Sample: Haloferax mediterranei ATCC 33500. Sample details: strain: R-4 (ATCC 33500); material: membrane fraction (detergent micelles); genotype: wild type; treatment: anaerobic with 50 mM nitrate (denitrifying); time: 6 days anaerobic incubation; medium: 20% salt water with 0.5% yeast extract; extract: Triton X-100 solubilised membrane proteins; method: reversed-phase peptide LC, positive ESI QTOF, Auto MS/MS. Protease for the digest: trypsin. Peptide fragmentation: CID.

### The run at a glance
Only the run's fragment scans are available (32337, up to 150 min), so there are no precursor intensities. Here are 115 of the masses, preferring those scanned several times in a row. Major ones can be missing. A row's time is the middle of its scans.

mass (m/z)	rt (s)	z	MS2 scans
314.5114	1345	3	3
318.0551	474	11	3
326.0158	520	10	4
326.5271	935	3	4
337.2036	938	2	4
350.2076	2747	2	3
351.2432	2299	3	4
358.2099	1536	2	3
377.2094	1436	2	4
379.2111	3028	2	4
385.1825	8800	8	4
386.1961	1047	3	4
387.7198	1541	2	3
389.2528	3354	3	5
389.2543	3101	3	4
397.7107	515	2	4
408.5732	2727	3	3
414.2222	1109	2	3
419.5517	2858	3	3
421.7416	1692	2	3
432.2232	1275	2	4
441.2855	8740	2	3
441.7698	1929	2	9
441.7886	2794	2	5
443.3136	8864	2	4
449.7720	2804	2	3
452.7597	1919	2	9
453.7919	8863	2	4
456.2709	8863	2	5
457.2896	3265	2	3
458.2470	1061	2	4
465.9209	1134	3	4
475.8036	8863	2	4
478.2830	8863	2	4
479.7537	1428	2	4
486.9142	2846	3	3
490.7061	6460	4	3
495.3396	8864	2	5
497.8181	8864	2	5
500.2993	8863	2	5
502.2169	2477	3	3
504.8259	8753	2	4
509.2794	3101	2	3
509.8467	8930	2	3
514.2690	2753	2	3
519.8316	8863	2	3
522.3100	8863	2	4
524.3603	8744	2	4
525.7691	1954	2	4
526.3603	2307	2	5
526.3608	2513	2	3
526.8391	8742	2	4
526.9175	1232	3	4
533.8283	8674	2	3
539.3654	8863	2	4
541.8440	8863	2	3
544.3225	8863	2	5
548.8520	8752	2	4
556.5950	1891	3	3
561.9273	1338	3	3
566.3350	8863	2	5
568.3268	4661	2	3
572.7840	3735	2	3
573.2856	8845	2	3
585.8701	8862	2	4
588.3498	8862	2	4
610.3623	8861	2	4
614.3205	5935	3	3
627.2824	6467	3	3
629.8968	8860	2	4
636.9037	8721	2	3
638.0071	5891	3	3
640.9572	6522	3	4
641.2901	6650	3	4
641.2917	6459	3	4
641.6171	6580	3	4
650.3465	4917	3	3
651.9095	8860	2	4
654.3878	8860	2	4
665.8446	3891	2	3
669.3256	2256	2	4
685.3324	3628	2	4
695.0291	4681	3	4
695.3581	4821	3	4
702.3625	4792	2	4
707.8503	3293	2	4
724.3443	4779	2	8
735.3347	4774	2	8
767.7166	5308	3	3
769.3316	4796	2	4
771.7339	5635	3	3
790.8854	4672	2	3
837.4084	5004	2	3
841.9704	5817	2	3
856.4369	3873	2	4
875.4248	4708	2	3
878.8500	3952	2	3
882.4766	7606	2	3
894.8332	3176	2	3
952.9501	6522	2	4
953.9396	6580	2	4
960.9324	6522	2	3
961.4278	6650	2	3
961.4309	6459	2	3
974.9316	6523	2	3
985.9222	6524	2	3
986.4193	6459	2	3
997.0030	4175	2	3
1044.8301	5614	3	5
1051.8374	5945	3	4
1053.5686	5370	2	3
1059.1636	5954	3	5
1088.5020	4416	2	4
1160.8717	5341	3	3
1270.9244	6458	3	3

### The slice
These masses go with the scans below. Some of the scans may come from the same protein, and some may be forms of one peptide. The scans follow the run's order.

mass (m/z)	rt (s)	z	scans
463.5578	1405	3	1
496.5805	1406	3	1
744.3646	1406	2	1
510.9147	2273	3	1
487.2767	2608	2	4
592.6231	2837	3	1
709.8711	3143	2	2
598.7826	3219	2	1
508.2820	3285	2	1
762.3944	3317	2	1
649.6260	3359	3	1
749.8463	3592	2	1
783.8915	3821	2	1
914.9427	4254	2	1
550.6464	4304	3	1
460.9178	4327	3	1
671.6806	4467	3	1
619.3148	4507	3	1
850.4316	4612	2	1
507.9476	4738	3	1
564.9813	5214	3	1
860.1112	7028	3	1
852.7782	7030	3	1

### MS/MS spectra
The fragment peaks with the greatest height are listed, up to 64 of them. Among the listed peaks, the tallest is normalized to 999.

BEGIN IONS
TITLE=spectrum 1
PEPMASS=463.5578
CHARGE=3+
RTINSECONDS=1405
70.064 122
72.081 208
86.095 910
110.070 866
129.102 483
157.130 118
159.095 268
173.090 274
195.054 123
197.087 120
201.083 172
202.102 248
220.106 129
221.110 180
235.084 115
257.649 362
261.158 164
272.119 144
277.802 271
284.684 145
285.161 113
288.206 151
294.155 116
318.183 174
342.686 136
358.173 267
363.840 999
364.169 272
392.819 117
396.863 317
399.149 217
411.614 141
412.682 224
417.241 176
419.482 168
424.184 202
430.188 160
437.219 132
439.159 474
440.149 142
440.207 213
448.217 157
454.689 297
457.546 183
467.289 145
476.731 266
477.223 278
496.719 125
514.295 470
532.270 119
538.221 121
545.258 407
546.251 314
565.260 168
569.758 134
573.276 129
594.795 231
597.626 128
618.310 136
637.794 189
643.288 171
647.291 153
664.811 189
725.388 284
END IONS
Sequences that fit:
  AEVHGEDHPELR (99%)
From: Hemerythrin HHE cation binding region (HFX_5144, I3R9R8)
Peak assignments: y2 +LR (288.21) | y3 +E (417.24) | y4 +P (514.30) | y4(2+) (257.65) | y7(2+) +EDH (448.22) | y8(2+) +G (476.73) | y9(2+) +H (545.26) | y9(3+) (363.84) | y10(2+) +V (594.80) | y10(3+) (396.86) | b2 +AE (201.08) | b4 +VH (437.22) | a2 (173.09) | precursor-18(3+) (457.55) | int VHG (294.16) | int HGED (439.16) | imm P (70.06) | imm V (72.08) | imm L/I (86.10) | imm H (110.07)

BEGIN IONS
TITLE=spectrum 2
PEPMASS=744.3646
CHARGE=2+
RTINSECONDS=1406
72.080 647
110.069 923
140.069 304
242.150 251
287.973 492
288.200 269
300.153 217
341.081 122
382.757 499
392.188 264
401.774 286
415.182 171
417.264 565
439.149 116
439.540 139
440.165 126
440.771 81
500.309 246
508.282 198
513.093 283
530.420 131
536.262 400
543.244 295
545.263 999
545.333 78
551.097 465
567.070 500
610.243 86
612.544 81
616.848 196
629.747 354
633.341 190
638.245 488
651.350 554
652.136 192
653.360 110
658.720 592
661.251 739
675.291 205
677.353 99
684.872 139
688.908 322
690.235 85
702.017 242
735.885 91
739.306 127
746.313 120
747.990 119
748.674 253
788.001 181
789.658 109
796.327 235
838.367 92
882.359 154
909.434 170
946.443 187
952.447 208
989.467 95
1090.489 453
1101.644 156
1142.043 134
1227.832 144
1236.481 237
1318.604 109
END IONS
Sequences that fit:
  VAEVHGEDHPELR (90%)
From: Hemerythrin HHE cation binding region (HFX_5144, I3R9R8)
Peak assignments: y2 +LR (288.20) | y5 +HPE (651.35) | y8 +GED (952.45) | b3 +VAE (300.15) | y5-18 (633.34) | imm V (72.08) | imm H (110.07)

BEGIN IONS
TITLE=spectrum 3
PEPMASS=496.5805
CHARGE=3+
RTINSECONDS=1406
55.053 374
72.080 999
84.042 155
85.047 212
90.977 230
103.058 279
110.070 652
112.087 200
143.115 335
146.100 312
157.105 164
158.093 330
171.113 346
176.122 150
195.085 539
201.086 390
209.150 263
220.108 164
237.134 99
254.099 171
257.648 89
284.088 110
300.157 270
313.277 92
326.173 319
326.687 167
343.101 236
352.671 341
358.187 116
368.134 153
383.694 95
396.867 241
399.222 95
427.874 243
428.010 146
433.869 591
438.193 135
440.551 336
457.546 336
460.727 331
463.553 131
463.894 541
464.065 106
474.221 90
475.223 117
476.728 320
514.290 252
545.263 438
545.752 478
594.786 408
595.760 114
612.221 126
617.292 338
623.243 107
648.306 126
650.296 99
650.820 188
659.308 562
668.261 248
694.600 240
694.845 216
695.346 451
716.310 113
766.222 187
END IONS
Against scan 1, this peptide measures about 99.07 Da heavier. Recurring here: that scan's y4, y4(2+), y8(2+), y9(2+) and y10(2+). Moved by the same mass: scan 1's b2 to 300.16 (b3 here).
Sequences that fit:
  VAEVHGEDHPELR (99%)
From: Hemerythrin HHE cation binding region (HFX_5144, I3R9R8)
Peak assignments: y4 (514.29) | y4(2+) (257.65) | y6(2+) +DH (383.69) | y8(2+) +GE (476.73) | y9(2+) +H (545.26) | y10(2+) +V (594.79) | y11(2+) +E (659.31) | y12(2+) +A (694.85) | y12(3+) (463.55) | b2 +VA (171.11) | b3 +E (300.16) | b4 +V (399.22) | y1-17 (158.09) | y11-18(2+) (650.30) | b7-18(2+) (352.67) | b12-18(2+) (648.31) | a2 (143.12) | imm V (72.08) | imm H (110.07) | imm R-17 (112.09)

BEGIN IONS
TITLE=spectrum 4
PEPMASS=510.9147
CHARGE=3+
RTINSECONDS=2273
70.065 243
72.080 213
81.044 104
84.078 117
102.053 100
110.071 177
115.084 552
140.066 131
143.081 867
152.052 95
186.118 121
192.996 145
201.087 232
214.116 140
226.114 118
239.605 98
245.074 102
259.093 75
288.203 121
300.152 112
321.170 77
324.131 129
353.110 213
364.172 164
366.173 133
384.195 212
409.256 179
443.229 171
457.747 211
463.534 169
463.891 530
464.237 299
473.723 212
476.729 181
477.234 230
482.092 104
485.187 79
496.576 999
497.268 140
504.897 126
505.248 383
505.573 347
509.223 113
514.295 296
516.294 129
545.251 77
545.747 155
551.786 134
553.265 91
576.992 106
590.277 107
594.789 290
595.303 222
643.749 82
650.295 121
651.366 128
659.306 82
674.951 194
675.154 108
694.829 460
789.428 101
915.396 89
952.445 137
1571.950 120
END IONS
Relative to scan 3, this peptide measures about 43.00 Da heavier. The peaks in common include scan 3's y4, y8(2+), y9(2+), y10(2+), y11(2+) and y12(2+). Moved by the same mass: scan 3's b2 to 214.12.
Sequences that fit:
  [+43.0058]-VAEVHGEDHPELR (85%)
From: Hemerythrin HHE cation binding region (HFX_5144, I3R9R8)
Peak assignments: y2 +LR (288.20) | y4 +PE (514.30) | y5 +H (651.37) | y8 +GED (952.45) | y8(2+) (476.73) | y9(2+) +H (545.25) | y10(2+) +V (594.79) | y11(2+) +E (659.31) | y12(2+) +A (694.83) | b1 +[+43.0058]-V (143.08) | b2 +A (214.12) | b9(2+) (509.22) | y4-17 (497.27) | y11-18(2+) (650.30) | precursor-17(3+) (505.25) | int AEV (300.15) | int HGE (324.13) | int EVH (366.17) | imm P (70.07) | imm V (72.08) | imm H (110.07)

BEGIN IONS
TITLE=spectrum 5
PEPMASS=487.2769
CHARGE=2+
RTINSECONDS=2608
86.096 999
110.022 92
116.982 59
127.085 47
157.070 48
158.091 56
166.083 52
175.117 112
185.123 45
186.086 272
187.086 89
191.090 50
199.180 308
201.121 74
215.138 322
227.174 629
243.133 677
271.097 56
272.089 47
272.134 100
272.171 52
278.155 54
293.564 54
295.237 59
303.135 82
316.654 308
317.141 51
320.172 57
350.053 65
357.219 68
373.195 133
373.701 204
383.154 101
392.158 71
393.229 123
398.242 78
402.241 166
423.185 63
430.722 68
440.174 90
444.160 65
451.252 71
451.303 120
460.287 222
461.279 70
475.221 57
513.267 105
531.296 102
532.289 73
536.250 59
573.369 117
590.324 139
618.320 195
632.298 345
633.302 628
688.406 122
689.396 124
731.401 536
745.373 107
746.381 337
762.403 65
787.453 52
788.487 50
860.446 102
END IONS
Sequences that fit:
  ANVDIATIR via the M+1 peak (85%)
From: Hemerythrin HHE cation binding region (HFX_5144, I3R9R8)
Peak assignments: y1 +R (175.12) | y4 +ATI (460.29) | y5 +I (573.37) | y6 +D (688.41) | y7 +V (787.45) | y8(2+) +N (451.25) | b2 +AN (186.09) | b5 +VDI (513.27) | b4-17 (383.15) | a2 (158.09) | imm L/I (86.10)

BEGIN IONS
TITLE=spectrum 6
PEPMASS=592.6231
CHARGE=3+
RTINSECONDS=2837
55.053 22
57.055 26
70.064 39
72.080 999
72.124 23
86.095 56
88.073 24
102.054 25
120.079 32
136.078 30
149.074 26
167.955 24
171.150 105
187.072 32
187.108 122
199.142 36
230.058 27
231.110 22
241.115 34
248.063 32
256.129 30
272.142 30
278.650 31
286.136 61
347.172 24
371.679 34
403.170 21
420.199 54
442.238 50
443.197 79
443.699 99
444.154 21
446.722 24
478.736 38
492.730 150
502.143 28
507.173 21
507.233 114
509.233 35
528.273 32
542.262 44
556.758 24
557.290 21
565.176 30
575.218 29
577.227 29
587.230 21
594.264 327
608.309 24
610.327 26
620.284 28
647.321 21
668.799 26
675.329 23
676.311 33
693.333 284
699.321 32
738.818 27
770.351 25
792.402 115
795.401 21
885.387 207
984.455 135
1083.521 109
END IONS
Sequences that fit:
  DAVRPAC[+57.0215]DVVVSSMNR (99%)
From: phosphoserine phosphatase (serB, I3R8R1)
Peak assignments: y3 +MNR (420.20) | y4 +S (507.23) | y5 +S (594.26) | y6 +V (693.33) | y6(2+) (347.17) | y7 +V (792.40) | y14(2+) (795.40) | b2 +DA (187.07) | b3 +V (286.14) | b4 +R (442.24) | b6 +PA (610.33) | b7 +C[+57.0215] (770.35) | b8 +D (885.39) | b8(2+) (443.20) | b9 +V (984.46) | b9(2+) (492.73) | b10 +V (1083.52) | b10(2+) (542.26) | y3-17 (403.17) | y6-18 (675.33) | y6-17 (676.31) | int VV-28 (171.15) | int VS (187.11) | int VV (199.14) | int PAC[+57.0215]D (444.15) | imm P (70.06) | imm V (72.08)

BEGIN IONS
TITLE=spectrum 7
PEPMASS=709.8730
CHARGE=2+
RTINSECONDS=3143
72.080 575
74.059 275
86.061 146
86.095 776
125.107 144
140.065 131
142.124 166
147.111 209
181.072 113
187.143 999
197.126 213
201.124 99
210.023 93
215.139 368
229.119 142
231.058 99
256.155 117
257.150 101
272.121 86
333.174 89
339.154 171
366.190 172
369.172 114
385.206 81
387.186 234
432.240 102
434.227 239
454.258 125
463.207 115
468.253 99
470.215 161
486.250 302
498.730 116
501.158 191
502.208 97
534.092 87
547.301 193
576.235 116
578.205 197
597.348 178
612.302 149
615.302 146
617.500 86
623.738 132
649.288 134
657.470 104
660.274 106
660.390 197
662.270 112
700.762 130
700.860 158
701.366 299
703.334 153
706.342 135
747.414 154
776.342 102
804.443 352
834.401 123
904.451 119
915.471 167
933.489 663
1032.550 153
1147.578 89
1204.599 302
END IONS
Sequences that fit:
  LTGDVEGSLIEGTK (99%)
From: phosphoserine phosphatase (serB, I3R8R1)
Peak assignments: y1 +K (147.11) | y4 +EGT (434.23) | y5 +I (547.30) | y6 +L (660.39) | y7 +S (747.41) | y8 +G (804.44) | y9 +E (933.49) | y10 +V (1032.55) | y11 +D (1147.58) | y12 +G (1204.60) | b2 +LT (215.14) | b4 +GD (387.19) | b5 +V (486.25) | b6 +E (615.30) | y9-18 (915.47) | b2-18 (197.13) | b4-18 (369.17) | b5-18 (468.25) | a2 (187.14) | precursor-18(2+) (700.86) | precursor-17(2+) (701.37) | int SL (201.12) | int VE (229.12) | int GDV (272.12) | imm V (72.08) | imm T (74.06) | imm L/I (86.10)

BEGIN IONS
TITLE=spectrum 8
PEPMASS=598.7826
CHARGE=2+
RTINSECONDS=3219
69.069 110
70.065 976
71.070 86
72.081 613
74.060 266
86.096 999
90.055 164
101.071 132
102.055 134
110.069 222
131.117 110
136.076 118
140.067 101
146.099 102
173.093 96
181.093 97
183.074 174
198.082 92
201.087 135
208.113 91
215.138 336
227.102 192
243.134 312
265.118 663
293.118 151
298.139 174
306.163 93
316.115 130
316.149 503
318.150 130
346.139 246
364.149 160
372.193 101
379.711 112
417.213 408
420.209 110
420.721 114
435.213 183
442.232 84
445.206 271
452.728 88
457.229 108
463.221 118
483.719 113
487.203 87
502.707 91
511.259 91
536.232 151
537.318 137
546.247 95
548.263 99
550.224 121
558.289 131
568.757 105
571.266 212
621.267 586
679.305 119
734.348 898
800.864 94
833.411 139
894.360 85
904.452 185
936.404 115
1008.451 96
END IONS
Sequences that fit:
  EYAVLADEMR (99%)
From: Hemerythrin HHE cation binding region (HFX_5144, I3R9R8)
Peak assignments: y2 +MR (306.16) | y4 +DE (550.22) | y5 +A (621.27) | y6 +L (734.35) | y7 +V (833.41) | y7(2+) (417.21) | y8 +A (904.45) | y8(2+) (452.73) | b2 +EY (293.12) | b3 +A (364.15) | b4 +V (463.22) | b3-18 (346.14) | b4-18 (445.21) | b5-18 (558.29) | a1 (102.06) | a2 (265.12) | int ADE (316.12) | imm V (72.08) | imm L/I (86.10) | imm Y (136.08)

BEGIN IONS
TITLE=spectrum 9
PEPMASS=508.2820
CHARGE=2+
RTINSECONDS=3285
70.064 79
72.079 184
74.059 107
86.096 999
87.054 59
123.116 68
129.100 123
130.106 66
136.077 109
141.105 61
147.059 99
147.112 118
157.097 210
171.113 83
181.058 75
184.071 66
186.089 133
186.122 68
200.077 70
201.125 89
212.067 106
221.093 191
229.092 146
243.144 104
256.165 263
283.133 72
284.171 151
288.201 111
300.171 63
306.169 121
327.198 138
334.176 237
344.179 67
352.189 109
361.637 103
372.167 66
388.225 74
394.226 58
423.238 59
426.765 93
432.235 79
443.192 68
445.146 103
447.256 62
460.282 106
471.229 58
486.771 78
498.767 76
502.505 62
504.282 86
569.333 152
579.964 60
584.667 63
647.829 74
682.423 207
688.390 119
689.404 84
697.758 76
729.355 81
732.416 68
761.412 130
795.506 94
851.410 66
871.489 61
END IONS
Sequences that fit:
  [+43.0058]-ANVDIATIR (50%)
From: Hemerythrin HHE cation binding region (HFX_5144, I3R9R8), if the peptide is right
Peak assignments: y2 +IR (288.20) | y4 +AT (460.28) | y6 +DI (688.39) | b2 +[+43.0058]-AN (229.09) | b4 +VD (443.19) | b2-17 (212.07) | a1 (87.05) | a3 (300.17) | imm V (72.08) | imm T (74.06) | imm L/I (86.10)

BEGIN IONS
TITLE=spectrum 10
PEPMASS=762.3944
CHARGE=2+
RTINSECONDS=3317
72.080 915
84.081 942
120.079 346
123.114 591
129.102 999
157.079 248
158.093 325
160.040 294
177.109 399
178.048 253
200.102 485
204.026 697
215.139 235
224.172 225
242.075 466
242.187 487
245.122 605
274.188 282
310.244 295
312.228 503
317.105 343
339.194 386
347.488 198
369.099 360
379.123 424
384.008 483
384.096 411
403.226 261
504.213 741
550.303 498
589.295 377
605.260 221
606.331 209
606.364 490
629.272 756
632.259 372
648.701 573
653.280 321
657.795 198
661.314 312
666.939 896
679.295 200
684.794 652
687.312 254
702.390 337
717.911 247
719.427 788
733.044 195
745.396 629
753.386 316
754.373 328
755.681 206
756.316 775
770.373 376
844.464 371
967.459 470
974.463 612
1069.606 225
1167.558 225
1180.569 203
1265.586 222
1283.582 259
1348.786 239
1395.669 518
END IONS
Sequences that fit:
  KLDSGGSLTDFEVR (90%)
From: Hemerythrin HHE cation binding region (HFX_5144, I3R9R8)
Peak assignments: y2 +VR (274.19) | y3 +E (403.23) | y4 +F (550.30) | y11 (1167.56) | y13 +LD (1395.67) | b2 +KL (242.19) | b10 (974.46) | y1-17 (158.09) | y12-17 (1265.59) | b2-18 (224.17) | precursor-18(2+) (753.39) | imm V (72.08) | imm K-17 (84.08) | imm F (120.08)

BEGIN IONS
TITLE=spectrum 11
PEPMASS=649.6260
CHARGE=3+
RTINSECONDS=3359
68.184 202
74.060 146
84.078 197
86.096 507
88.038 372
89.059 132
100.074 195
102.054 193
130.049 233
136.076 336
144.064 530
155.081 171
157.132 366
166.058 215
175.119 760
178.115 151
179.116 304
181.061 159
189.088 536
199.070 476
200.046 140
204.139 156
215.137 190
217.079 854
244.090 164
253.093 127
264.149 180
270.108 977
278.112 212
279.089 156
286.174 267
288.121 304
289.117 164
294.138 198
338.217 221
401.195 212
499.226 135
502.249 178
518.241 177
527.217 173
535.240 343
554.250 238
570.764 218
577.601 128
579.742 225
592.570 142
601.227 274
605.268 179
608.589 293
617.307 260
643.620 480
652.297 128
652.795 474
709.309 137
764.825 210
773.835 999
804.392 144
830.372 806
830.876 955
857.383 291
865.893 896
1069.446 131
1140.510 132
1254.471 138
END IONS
Sequences that fit:
  DTALENYAAEHDVPMDR (99%)
From: phosphoserine phosphatase (serB, I3R8R1)
Peak assignments: y1 +R (175.12) | y4 +PMD (518.24) | y5 +V (617.31) | y9(2+) (535.24) | y10 +A (1140.51) | y10(2+) (570.76) | y11(2+) +Y (652.30) | y12(2+) +N (709.31) | y13(2+) +E (773.84) | y14(2+) +L (830.37) | y15(2+) +A (865.89) | y15(3+) (577.60) | b2 +DT (217.08) | b3 +A (288.12) | b4 +L (401.20) | y13-18(2+) (764.83) | y15-17(2+) (857.38) | b2-18 (199.07) | b3-18 (270.11) | a1 (88.04) | a2 (189.09) | precursor-18(3+) (643.62) | int HD (253.09) | int NY (278.11) | int TAL (286.17) | imm T (74.06) | imm L/I (86.10) | imm E (102.05) | imm Y (136.08) | y14(2+) M+1 (830.88)

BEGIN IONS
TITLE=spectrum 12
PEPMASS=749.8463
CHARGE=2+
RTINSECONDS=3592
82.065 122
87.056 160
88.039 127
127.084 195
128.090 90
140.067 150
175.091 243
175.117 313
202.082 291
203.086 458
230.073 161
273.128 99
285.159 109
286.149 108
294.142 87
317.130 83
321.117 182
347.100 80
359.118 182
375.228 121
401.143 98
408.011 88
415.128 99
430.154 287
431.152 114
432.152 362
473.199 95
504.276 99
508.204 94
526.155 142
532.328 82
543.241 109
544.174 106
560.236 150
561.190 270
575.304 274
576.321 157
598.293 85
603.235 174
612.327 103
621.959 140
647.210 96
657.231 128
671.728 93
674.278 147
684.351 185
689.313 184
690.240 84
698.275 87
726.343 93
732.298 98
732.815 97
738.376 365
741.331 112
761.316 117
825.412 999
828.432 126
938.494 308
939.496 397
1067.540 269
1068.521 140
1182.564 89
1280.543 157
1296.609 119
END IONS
Sequences that fit:
  AMNDEISYAESLR (99%)
From: phosphoserine phosphatase (serB, I3R8R1)
Peak assignments: y1 +R (175.12) | y3 +SL (375.23) | y4 +E (504.28) | y5 +A (575.30) | y6 +Y (738.38) | y7 +S (825.41) | y8 +I (938.49) | y9 +E (1067.54) | y10 +D (1182.56) | y11 +N (1296.61) | b2 +AM (203.09) | b3 +N (317.13) | b4 +D (432.15) | b5 +E (561.19) | b6 +I (674.28) | b7 +S (761.32) | b4-17 (415.13) | b5-17 (544.17) | a2 (175.09) | precursor-17(2+) (741.33) | int NDE (359.12) | imm N (87.06) | imm D (88.04)

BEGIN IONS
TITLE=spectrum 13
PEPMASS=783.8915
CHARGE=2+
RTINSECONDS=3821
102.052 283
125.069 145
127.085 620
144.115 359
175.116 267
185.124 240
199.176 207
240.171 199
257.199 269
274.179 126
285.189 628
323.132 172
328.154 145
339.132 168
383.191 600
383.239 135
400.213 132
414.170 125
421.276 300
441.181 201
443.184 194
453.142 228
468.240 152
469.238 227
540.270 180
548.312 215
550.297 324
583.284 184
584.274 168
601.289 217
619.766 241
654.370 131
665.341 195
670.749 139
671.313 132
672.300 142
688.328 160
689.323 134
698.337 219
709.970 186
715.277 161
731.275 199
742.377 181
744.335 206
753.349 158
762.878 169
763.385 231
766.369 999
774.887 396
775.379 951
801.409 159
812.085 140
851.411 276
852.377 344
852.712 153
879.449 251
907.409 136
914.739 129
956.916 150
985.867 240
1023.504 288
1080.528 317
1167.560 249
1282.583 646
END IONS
Relative to scan 10, this peptide measures about 42.99 Da heavier. The peaks in common include scan 10's y4 and y11. Shifted by that mass: that scan's b2 to 285.19.
Sequences that fit:
  K[+43.0058]LDSGGSLTDFEVR (90%)
From: Hemerythrin HHE cation binding region (HFX_5144, I3R9R8)
Peak assignments: y1 +R (175.12) | y4 +FEV (550.30) | y6 +TD (766.37) | y7 +L (879.45) | y9 +GS (1023.50) | y10 +G (1080.53) | y11 +S (1167.56) | y12 +D (1282.58) | y13(2+) +L (698.34) | b2 +K[+43.0058]L (285.19) | b3 +D (400.21) | b6 +SGG (601.29) | b7 +S (688.33) | b8 +L (801.41) | y13-18(2+) (689.32) | b3-17 (383.19) | b4-18 (469.24) | b6-18 (583.28) | b6-17 (584.27) | a1 (144.12) | a2 (257.20) | precursor-18(2+) (774.89) | precursor-17(2+) (775.38)

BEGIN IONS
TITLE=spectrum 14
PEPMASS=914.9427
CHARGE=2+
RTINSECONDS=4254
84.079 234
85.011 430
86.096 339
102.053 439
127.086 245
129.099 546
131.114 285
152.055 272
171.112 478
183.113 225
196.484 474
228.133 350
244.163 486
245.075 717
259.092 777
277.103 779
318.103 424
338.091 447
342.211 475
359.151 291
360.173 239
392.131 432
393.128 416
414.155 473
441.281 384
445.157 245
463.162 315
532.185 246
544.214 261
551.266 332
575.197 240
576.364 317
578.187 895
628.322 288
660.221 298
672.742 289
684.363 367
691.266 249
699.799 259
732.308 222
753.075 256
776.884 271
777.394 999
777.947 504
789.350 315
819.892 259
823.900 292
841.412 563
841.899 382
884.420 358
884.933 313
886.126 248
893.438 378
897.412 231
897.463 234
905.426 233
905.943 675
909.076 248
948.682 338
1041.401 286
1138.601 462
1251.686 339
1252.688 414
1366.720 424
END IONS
Sequences that fit:
  LGK[+43.0058]VFEGHNILDADEE (85%)
From: phosphoserine phosphatase (serB, I3R8R1)
Peak assignments: y2 +EE (277.10) | y3 +D (392.13) | y4 +A (463.16) | y5 +D (578.19) | y6 +L (691.27) | b2 +LG (171.11) | b3 +K[+43.0058] (342.21) | b4 +V (441.28) | b10 (1138.60) | b11 +L (1251.69) | b12 +D (1366.72) | b14(2+) +AD (776.88) | b15(2+) +E (841.41) | y2-18 (259.09) | y4-18 (445.16) | precursor-18(2+) (905.94) | imm L/I (86.10) | b11 M+1 (1252.69)

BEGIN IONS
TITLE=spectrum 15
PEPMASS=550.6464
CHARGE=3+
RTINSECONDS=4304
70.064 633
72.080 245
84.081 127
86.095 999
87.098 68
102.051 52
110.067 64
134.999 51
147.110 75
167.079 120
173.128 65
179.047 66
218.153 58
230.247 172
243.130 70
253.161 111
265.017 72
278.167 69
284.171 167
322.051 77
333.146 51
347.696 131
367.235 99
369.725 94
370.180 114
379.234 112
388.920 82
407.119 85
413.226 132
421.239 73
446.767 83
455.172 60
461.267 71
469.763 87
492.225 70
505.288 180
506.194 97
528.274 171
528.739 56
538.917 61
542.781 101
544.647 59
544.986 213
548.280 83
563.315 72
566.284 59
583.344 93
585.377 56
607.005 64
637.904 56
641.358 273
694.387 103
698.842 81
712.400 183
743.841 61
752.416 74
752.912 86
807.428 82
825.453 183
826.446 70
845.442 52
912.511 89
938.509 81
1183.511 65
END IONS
Sequences that fit:
  LREELPSLESLVHK (99%)
From: Hemerythrin HHE cation binding region (HFX_5144, I3R9R8)
Peak assignments: y1 +K (147.11) | y2 +H (284.17) | y6 (712.40) | y8 +SL (912.51) | y9(2+) +P (505.29) | b4 (528.27) | b5 +L (641.36) | b7 +PS (825.45) | b7(2+) (413.23) | b8(2+) +L (469.76) | b13(2+) (752.42) | y6-18 (694.39) | y6-18(2+) (347.70) | b7-18 (807.43) | precursor-18(3+) (544.65) | imm P (70.06) | imm V (72.08) | imm K-17 (84.08) | imm L/I (86.10) | imm L/I M+1 (87.10) | b13(2+) M+1 (752.91)

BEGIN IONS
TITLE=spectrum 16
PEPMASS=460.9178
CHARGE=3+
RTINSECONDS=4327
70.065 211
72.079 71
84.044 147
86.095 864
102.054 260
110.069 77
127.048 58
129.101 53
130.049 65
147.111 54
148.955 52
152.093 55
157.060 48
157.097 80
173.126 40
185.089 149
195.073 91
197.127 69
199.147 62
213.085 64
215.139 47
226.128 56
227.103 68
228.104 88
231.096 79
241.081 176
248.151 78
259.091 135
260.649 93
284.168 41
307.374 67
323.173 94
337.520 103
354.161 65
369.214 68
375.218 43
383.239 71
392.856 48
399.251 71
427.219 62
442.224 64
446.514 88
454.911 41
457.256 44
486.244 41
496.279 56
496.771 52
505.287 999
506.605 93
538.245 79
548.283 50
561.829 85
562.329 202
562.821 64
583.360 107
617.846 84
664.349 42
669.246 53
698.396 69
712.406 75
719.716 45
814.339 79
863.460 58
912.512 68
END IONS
Compared with scan 15, this peptide measures about 269.19 Da lighter. Recurring here: that scan's y1, y2, y6, y8 and y9(2+). Moved by the same mass: that scan's b4 to 259.09 (b2 here).
Sequences that fit:
  EELPSLESLVHK (99%)
From: Hemerythrin HHE cation binding region (HFX_5144, I3R9R8)
Peak assignments: y1 +K (147.11) | y2 +H (284.17) | y3 +V (383.24) | y5 +SL (583.36) | y6 +E (712.41) | y8 +SL (912.51) | y9(2+) +P (505.29) | y10(2+) +L (561.83) | b2 +EE (259.09) | y1-18 (129.10) | y9-18(2+) (496.28) | y9-17(2+) (496.77) | y11-17(2+) (617.85) | b2-18 (241.08) | b3-18 (354.16) | b5-18 (538.25) | a1 (102.05) | a2 (231.10) | precursor-18(3+) (454.91) | int ELPS (427.22) | imm P (70.07) | imm V (72.08) | imm E-18 (84.04) | imm L/I (86.10) | imm H (110.07)

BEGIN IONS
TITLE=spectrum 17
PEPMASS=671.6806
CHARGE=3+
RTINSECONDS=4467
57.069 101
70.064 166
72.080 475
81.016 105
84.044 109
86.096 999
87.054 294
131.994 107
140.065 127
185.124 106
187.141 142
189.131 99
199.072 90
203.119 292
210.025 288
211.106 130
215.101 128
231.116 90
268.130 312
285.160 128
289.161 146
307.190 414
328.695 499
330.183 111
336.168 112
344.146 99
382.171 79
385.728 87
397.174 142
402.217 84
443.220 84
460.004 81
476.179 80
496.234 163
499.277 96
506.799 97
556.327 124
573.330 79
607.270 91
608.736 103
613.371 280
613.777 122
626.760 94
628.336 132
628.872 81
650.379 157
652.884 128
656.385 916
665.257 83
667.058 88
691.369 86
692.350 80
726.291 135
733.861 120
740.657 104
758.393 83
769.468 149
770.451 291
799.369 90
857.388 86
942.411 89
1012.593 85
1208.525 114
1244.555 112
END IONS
Sequences that fit:
  EGVEVDDIVSNSLPVK[+43.0058]GGR (40%)
From: phosphoserine phosphatase (serB, I3R8R1), if the peptide is right
Peak assignments: y3 +GGR (289.16) | y6 +PVK[+43.0058] (656.39) | y6(2+) (328.70) | y7 +L (769.47) | b8 (857.39) | b12 (1244.56) | b3-18 (268.13) | b4-18 (397.17) | b5-18 (496.23) | b7-18 (726.29) | int EVD (344.15) | imm P (70.06) | imm V (72.08) | imm E-18 (84.04) | imm L/I (86.10) | imm N (87.05)

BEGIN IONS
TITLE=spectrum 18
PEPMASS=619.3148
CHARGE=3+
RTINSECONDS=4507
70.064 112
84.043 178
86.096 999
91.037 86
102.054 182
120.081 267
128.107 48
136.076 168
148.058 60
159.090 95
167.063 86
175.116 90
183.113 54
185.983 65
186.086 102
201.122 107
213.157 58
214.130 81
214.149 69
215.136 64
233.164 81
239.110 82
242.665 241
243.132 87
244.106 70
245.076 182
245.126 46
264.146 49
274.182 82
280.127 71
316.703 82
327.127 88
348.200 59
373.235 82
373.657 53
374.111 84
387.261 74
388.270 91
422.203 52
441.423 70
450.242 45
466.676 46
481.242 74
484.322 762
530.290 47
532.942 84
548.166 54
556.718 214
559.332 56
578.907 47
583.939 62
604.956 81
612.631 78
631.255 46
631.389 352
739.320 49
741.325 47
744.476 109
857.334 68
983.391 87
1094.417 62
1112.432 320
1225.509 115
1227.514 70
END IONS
Sequences that fit:
  THIEEEEDELFPIVR (90%)
From: Hemerythrin HHE cation binding region (HFX_5144, I3R9R8)
Peak assignments: y1 +R (175.12) | y2 +V (274.18) | y4 +PI (484.32) | y4(2+) (242.67) | y5 +F (631.39) | y6 +L (744.48) | b2 +TH (239.11) | b4 +IE (481.24) | b6 +EE (739.32) | b8 +ED (983.39) | b9 +E (1112.43) | b9(2+) (556.72) | b10 +L (1225.51) | b9-18 (1094.42) | int IV (213.16) | int IE-28 (215.14) | int IE (243.13) | int ED (245.08) | int FP (245.13) | imm P (70.06) | imm E-18 (84.04) | imm L/I (86.10) | imm E (102.05) | imm F (120.08)

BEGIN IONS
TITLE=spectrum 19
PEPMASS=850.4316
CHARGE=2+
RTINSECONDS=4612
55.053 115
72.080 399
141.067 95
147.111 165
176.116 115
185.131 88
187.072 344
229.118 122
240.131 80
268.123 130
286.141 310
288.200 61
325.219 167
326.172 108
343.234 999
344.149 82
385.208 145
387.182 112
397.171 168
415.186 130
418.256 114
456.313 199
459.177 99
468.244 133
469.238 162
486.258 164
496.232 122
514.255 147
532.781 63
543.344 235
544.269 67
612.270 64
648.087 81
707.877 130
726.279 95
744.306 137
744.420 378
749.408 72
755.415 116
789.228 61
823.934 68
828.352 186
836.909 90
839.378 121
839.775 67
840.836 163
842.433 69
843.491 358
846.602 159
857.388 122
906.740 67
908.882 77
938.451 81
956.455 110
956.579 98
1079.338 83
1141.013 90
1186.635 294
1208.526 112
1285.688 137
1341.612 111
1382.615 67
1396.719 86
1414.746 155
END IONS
Sequences that fit:
  EGVEVDDIVSNSLPVK (90%)
From: phosphoserine phosphatase (serB, I3R8R1)
Peak assignments: y1 +K (147.11) | y3 +PV (343.23) | y4 +L (456.31) | y5 +S (543.34) | y7 +SN (744.42) | y8 +V (843.49) | y9 +I (956.58) | y11 +DD (1186.64) | y12 +V (1285.69) | y13 +E (1414.75) | y13(2+) (707.88) | b2 +EG (187.07) | b3 +V (286.14) | b4 +E (415.19) | b5 +V (514.26) | b7 +DD (744.31) | b8 +I (857.39) | b9 +V (956.46) | y13-18 (1396.72) | b4-18 (397.17) | b5-18 (496.23) | b8-18 (839.38) | b9-18 (938.45) | a5 (486.26) | int VE (229.12) | int GVEV (385.21) | imm V (72.08)

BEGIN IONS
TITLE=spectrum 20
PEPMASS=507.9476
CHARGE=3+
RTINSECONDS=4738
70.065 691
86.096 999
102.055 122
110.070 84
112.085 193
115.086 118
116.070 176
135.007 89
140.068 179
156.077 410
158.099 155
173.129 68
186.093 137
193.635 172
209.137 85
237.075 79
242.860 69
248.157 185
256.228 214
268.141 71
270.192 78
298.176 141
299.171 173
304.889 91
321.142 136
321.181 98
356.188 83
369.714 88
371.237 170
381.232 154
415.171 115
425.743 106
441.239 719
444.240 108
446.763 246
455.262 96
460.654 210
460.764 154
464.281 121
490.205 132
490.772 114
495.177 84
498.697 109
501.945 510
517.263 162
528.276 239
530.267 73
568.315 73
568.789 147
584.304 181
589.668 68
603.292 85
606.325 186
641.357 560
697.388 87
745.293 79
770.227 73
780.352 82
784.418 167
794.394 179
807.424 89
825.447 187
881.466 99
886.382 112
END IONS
Compared with scan 15, this peptide measures about 128.10 Da lighter. Shared peaks include scan 15's b4, b5 and b7. Shifted by that mass, divided by the ion's charge: that scan's y2 to 156.08 (y1 here), y6 to 584.30 (y5 here), y8 to 784.42 (y7 here), y9(2+) to 441.24 (y8(2+) here).
Sequences that fit:
  LREELPSLESLVH (99%)
From: Hemerythrin HHE cation binding region (HFX_5144, I3R9R8)
Peak assignments: y1 +H (156.08) | y4 +SLV (455.26) | y5 +E (584.30) | y6 +L (697.39) | y7 +S (784.42) | y8 +P (881.47) | y8(2+) (441.24) | b2 +LR (270.19) | b4 +EE (528.28) | b5 +L (641.36) | b5(2+) (321.18) | b6(2+) +P (369.71) | b7 +S (825.45) | b8-18(2+) (460.76) | a3 (371.24) | precursor-18(3+) (501.95) | int LPS (298.18) | imm P (70.07) | imm L/I (86.10) | imm E (102.06) | imm H (110.07)

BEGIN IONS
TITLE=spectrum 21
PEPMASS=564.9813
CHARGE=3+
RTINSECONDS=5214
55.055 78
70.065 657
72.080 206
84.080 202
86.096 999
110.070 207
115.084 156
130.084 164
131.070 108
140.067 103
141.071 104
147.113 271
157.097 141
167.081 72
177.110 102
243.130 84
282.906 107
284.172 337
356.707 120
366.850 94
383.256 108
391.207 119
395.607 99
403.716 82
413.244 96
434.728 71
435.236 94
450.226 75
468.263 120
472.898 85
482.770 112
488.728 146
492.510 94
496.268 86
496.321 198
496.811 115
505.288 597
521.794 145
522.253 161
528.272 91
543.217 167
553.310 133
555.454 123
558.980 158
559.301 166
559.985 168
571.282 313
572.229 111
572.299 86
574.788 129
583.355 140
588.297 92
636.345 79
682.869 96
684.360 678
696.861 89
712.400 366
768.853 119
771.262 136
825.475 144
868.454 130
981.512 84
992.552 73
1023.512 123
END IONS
Against scan 15, the neutral mass is about 43.00 Da heavier. Shared peaks include that scan's y1, y2, y6 and y9(2+). Moved by the same mass, divided by the ion's charge: that scan's b4 to 571.28, b5 to 684.36, b7 to 868.45, b7(2+) to 434.73.
Sequences that fit:
  [+43.0058]-LREELPSLESLVHK (85%)
From: Hemerythrin HHE cation binding region (HFX_5144, I3R9R8)
Peak assignments: y1 +K (147.11) | y2 +H (284.17) | y4 +LV (496.32) | y5 +S (583.36) | y6 +E (712.40) | y6(2+) (356.71) | y7 +L (825.48) | y7(2+) (413.24) | y9(2+) +PS (505.29) | b1 +[+43.0058]-L (157.10) | b4 +REE (571.28) | b5 +L (684.36) | b6(2+) +P (391.21) | b7 +S (868.45) | b7(2+) (434.73) | y1-17 (130.08) | y9-17 (992.55) | y10-17(2+) (553.31) | b12-17(2+) (696.86) | precursor-18(3+) (558.98) | precursor-17(3+) (559.30) | int REEL (528.27) | imm P (70.07) | imm V (72.08) | imm K-17 (84.08) | imm L/I (86.10) | imm H (110.07)

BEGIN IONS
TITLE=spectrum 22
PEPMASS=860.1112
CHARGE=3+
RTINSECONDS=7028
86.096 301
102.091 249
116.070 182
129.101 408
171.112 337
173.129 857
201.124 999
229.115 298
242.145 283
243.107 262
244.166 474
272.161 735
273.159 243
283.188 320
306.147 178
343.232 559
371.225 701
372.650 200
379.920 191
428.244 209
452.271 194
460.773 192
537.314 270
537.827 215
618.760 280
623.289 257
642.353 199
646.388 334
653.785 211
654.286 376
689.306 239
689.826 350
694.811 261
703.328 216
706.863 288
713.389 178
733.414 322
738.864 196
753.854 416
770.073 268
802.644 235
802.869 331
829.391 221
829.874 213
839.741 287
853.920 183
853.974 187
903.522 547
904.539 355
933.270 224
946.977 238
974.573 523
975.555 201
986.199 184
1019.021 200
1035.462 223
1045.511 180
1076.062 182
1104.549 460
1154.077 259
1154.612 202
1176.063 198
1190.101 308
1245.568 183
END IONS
Sequences that fit:
  TVAVGDGANDLPMLEVAGLSVGFVPK plus a sodium ion in place of a proton (+21.982 Da), site not determined (40%)
From: phosphoserine phosphatase (serB, I3R8R1), if the peptide is right
Peak assignments: y2 +PK (244.17) | y3 +V (343.23) | y6 +VGF (646.39) | y7 +S (733.41) | y9 +GL (903.52) | y9(2+) (452.27) | y10 +A (974.57) | y11(2+) +V (537.31) | y21(2+) (1076.06) | y22(2+) +G (1104.55) | y23(2+) +V (1154.08) | b2 +TV (201.12) | b3 +A (272.16) | b4 +V (371.23) | b5 +G (428.24) | b11 (1035.46) | y1-18 (129.10) | b13-18 (1245.57) | a2 (173.13) | int VA (171.11) | int DL (229.12) | int GAN (243.11) | imm L/I (86.10)

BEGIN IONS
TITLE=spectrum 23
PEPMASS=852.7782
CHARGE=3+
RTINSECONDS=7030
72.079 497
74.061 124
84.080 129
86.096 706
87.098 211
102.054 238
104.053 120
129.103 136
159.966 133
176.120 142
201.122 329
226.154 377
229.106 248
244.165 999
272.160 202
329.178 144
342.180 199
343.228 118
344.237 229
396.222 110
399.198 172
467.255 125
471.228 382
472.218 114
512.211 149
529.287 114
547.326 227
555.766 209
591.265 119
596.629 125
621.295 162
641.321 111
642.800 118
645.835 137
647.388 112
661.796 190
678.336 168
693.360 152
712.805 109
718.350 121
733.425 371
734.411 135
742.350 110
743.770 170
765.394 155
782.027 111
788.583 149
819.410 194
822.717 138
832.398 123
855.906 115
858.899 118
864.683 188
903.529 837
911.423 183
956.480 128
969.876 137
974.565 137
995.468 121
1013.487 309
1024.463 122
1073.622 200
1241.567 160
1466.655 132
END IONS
Sequences that fit:
  TVAVGDGANDLPMLEVAGLSVGFVPK (90%)
From: phosphoserine phosphatase (serB, I3R8R1)
Peak assignments: y1(2+) +K (74.06) | y2 +P (244.17) | y3 +V (343.23) | y5 +GF (547.33) | y7 +SV (733.43) | y9 +GL (903.53) | y10 +A (974.57) | y11 +V (1073.62) | b2 +TV (201.12) | b3 +A (272.16) | b11 (1013.49) | b13 +PM (1241.57) | y1-18 (129.10) | y2-18 (226.15) | b11-18 (995.47) | b15-17 (1466.66) | int PMLE (471.23) | imm V (72.08) | imm K-17 (84.08) | imm L/I (86.10) | imm E (102.05) | imm M (104.05)

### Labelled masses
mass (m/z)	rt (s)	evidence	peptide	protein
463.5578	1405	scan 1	AEVHGEDHPELR	Hemerythrin HHE cation binding region (I3R9R8)
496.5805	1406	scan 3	VAEVHGEDHPELR	Hemerythrin HHE cation binding region (I3R9R8)
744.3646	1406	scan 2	VAEVHGEDHPELR	Hemerythrin HHE cation binding region (I3R9R8)
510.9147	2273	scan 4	[+43.0058]-VAEVHGEDHPELR	Hemerythrin HHE cation binding region (I3R9R8)
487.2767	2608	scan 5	ANVDIATIR via the M+1 peak	Hemerythrin HHE cation binding region (I3R9R8)
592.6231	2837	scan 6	DAVRPAC[+57.0215]DVVVSSMNR	serB
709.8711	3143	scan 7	LTGDVEGSLIEGTK	serB
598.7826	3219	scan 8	EYAVLADEMR	Hemerythrin HHE cation binding region (I3R9R8)
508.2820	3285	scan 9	[+43.0058]-ANVDIATIR (uncertain)	Hemerythrin HHE cation binding region (I3R9R8), if the peptide is right
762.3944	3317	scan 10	KLDSGGSLTDFEVR	Hemerythrin HHE cation binding region (I3R9R8)
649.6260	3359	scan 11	DTALENYAAEHDVPMDR	serB
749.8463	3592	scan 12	AMNDEISYAESLR	serB
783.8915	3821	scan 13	K[+43.0058]LDSGGSLTDFEVR	Hemerythrin HHE cation binding region (I3R9R8)
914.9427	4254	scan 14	LGK[+43.0058]VFEGHNILDADEE	serB
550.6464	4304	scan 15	LREELPSLESLVHK	Hemerythrin HHE cation binding region (I3R9R8)
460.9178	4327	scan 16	EELPSLESLVHK	Hemerythrin HHE cation binding region (I3R9R8)
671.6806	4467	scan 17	EGVEVDDIVSNSLPVK[+43.0058]GGR (only a guess)	serB, if the peptide is right
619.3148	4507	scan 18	THIEEEEDELFPIVR	Hemerythrin HHE cation binding region (I3R9R8)
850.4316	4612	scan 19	EGVEVDDIVSNSLPVK	serB
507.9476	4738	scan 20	LREELPSLESLVH	Hemerythrin HHE cation binding region (I3R9R8)
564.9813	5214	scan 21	[+43.0058]-LREELPSLESLVHK	Hemerythrin HHE cation binding region (I3R9R8)
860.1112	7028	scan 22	TVAVGDGANDLPMLEVAGLSVGFVPK plus a sodium ion in place of a proton (+21.982 Da), site not determined (only a guess)	serB, if the peptide is right
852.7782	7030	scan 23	TVAVGDGANDLPMLEVAGLSVGFVPK	serB

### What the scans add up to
- Scans 1, 2, 3, 4, 5, 8, 10, 13, 15, 16, 18, 20 and 21: 9 peptides of Hemerythrin HHE cation binding region (HFX_5144, I3R9R8). These scans cover residues 52-60, 95-121 and 126-164 of its 241 residues. Scan 9 may belong here too.
- Scans 6, 7, 11, 12, 14, 19 and 23: 7 peptides of phosphoserine phosphatase (serB, I3R8R1). These scans cover residues 38-50, 109-124 and 128-216 of its 216 residues. Scans 17 and 22 may belong here too.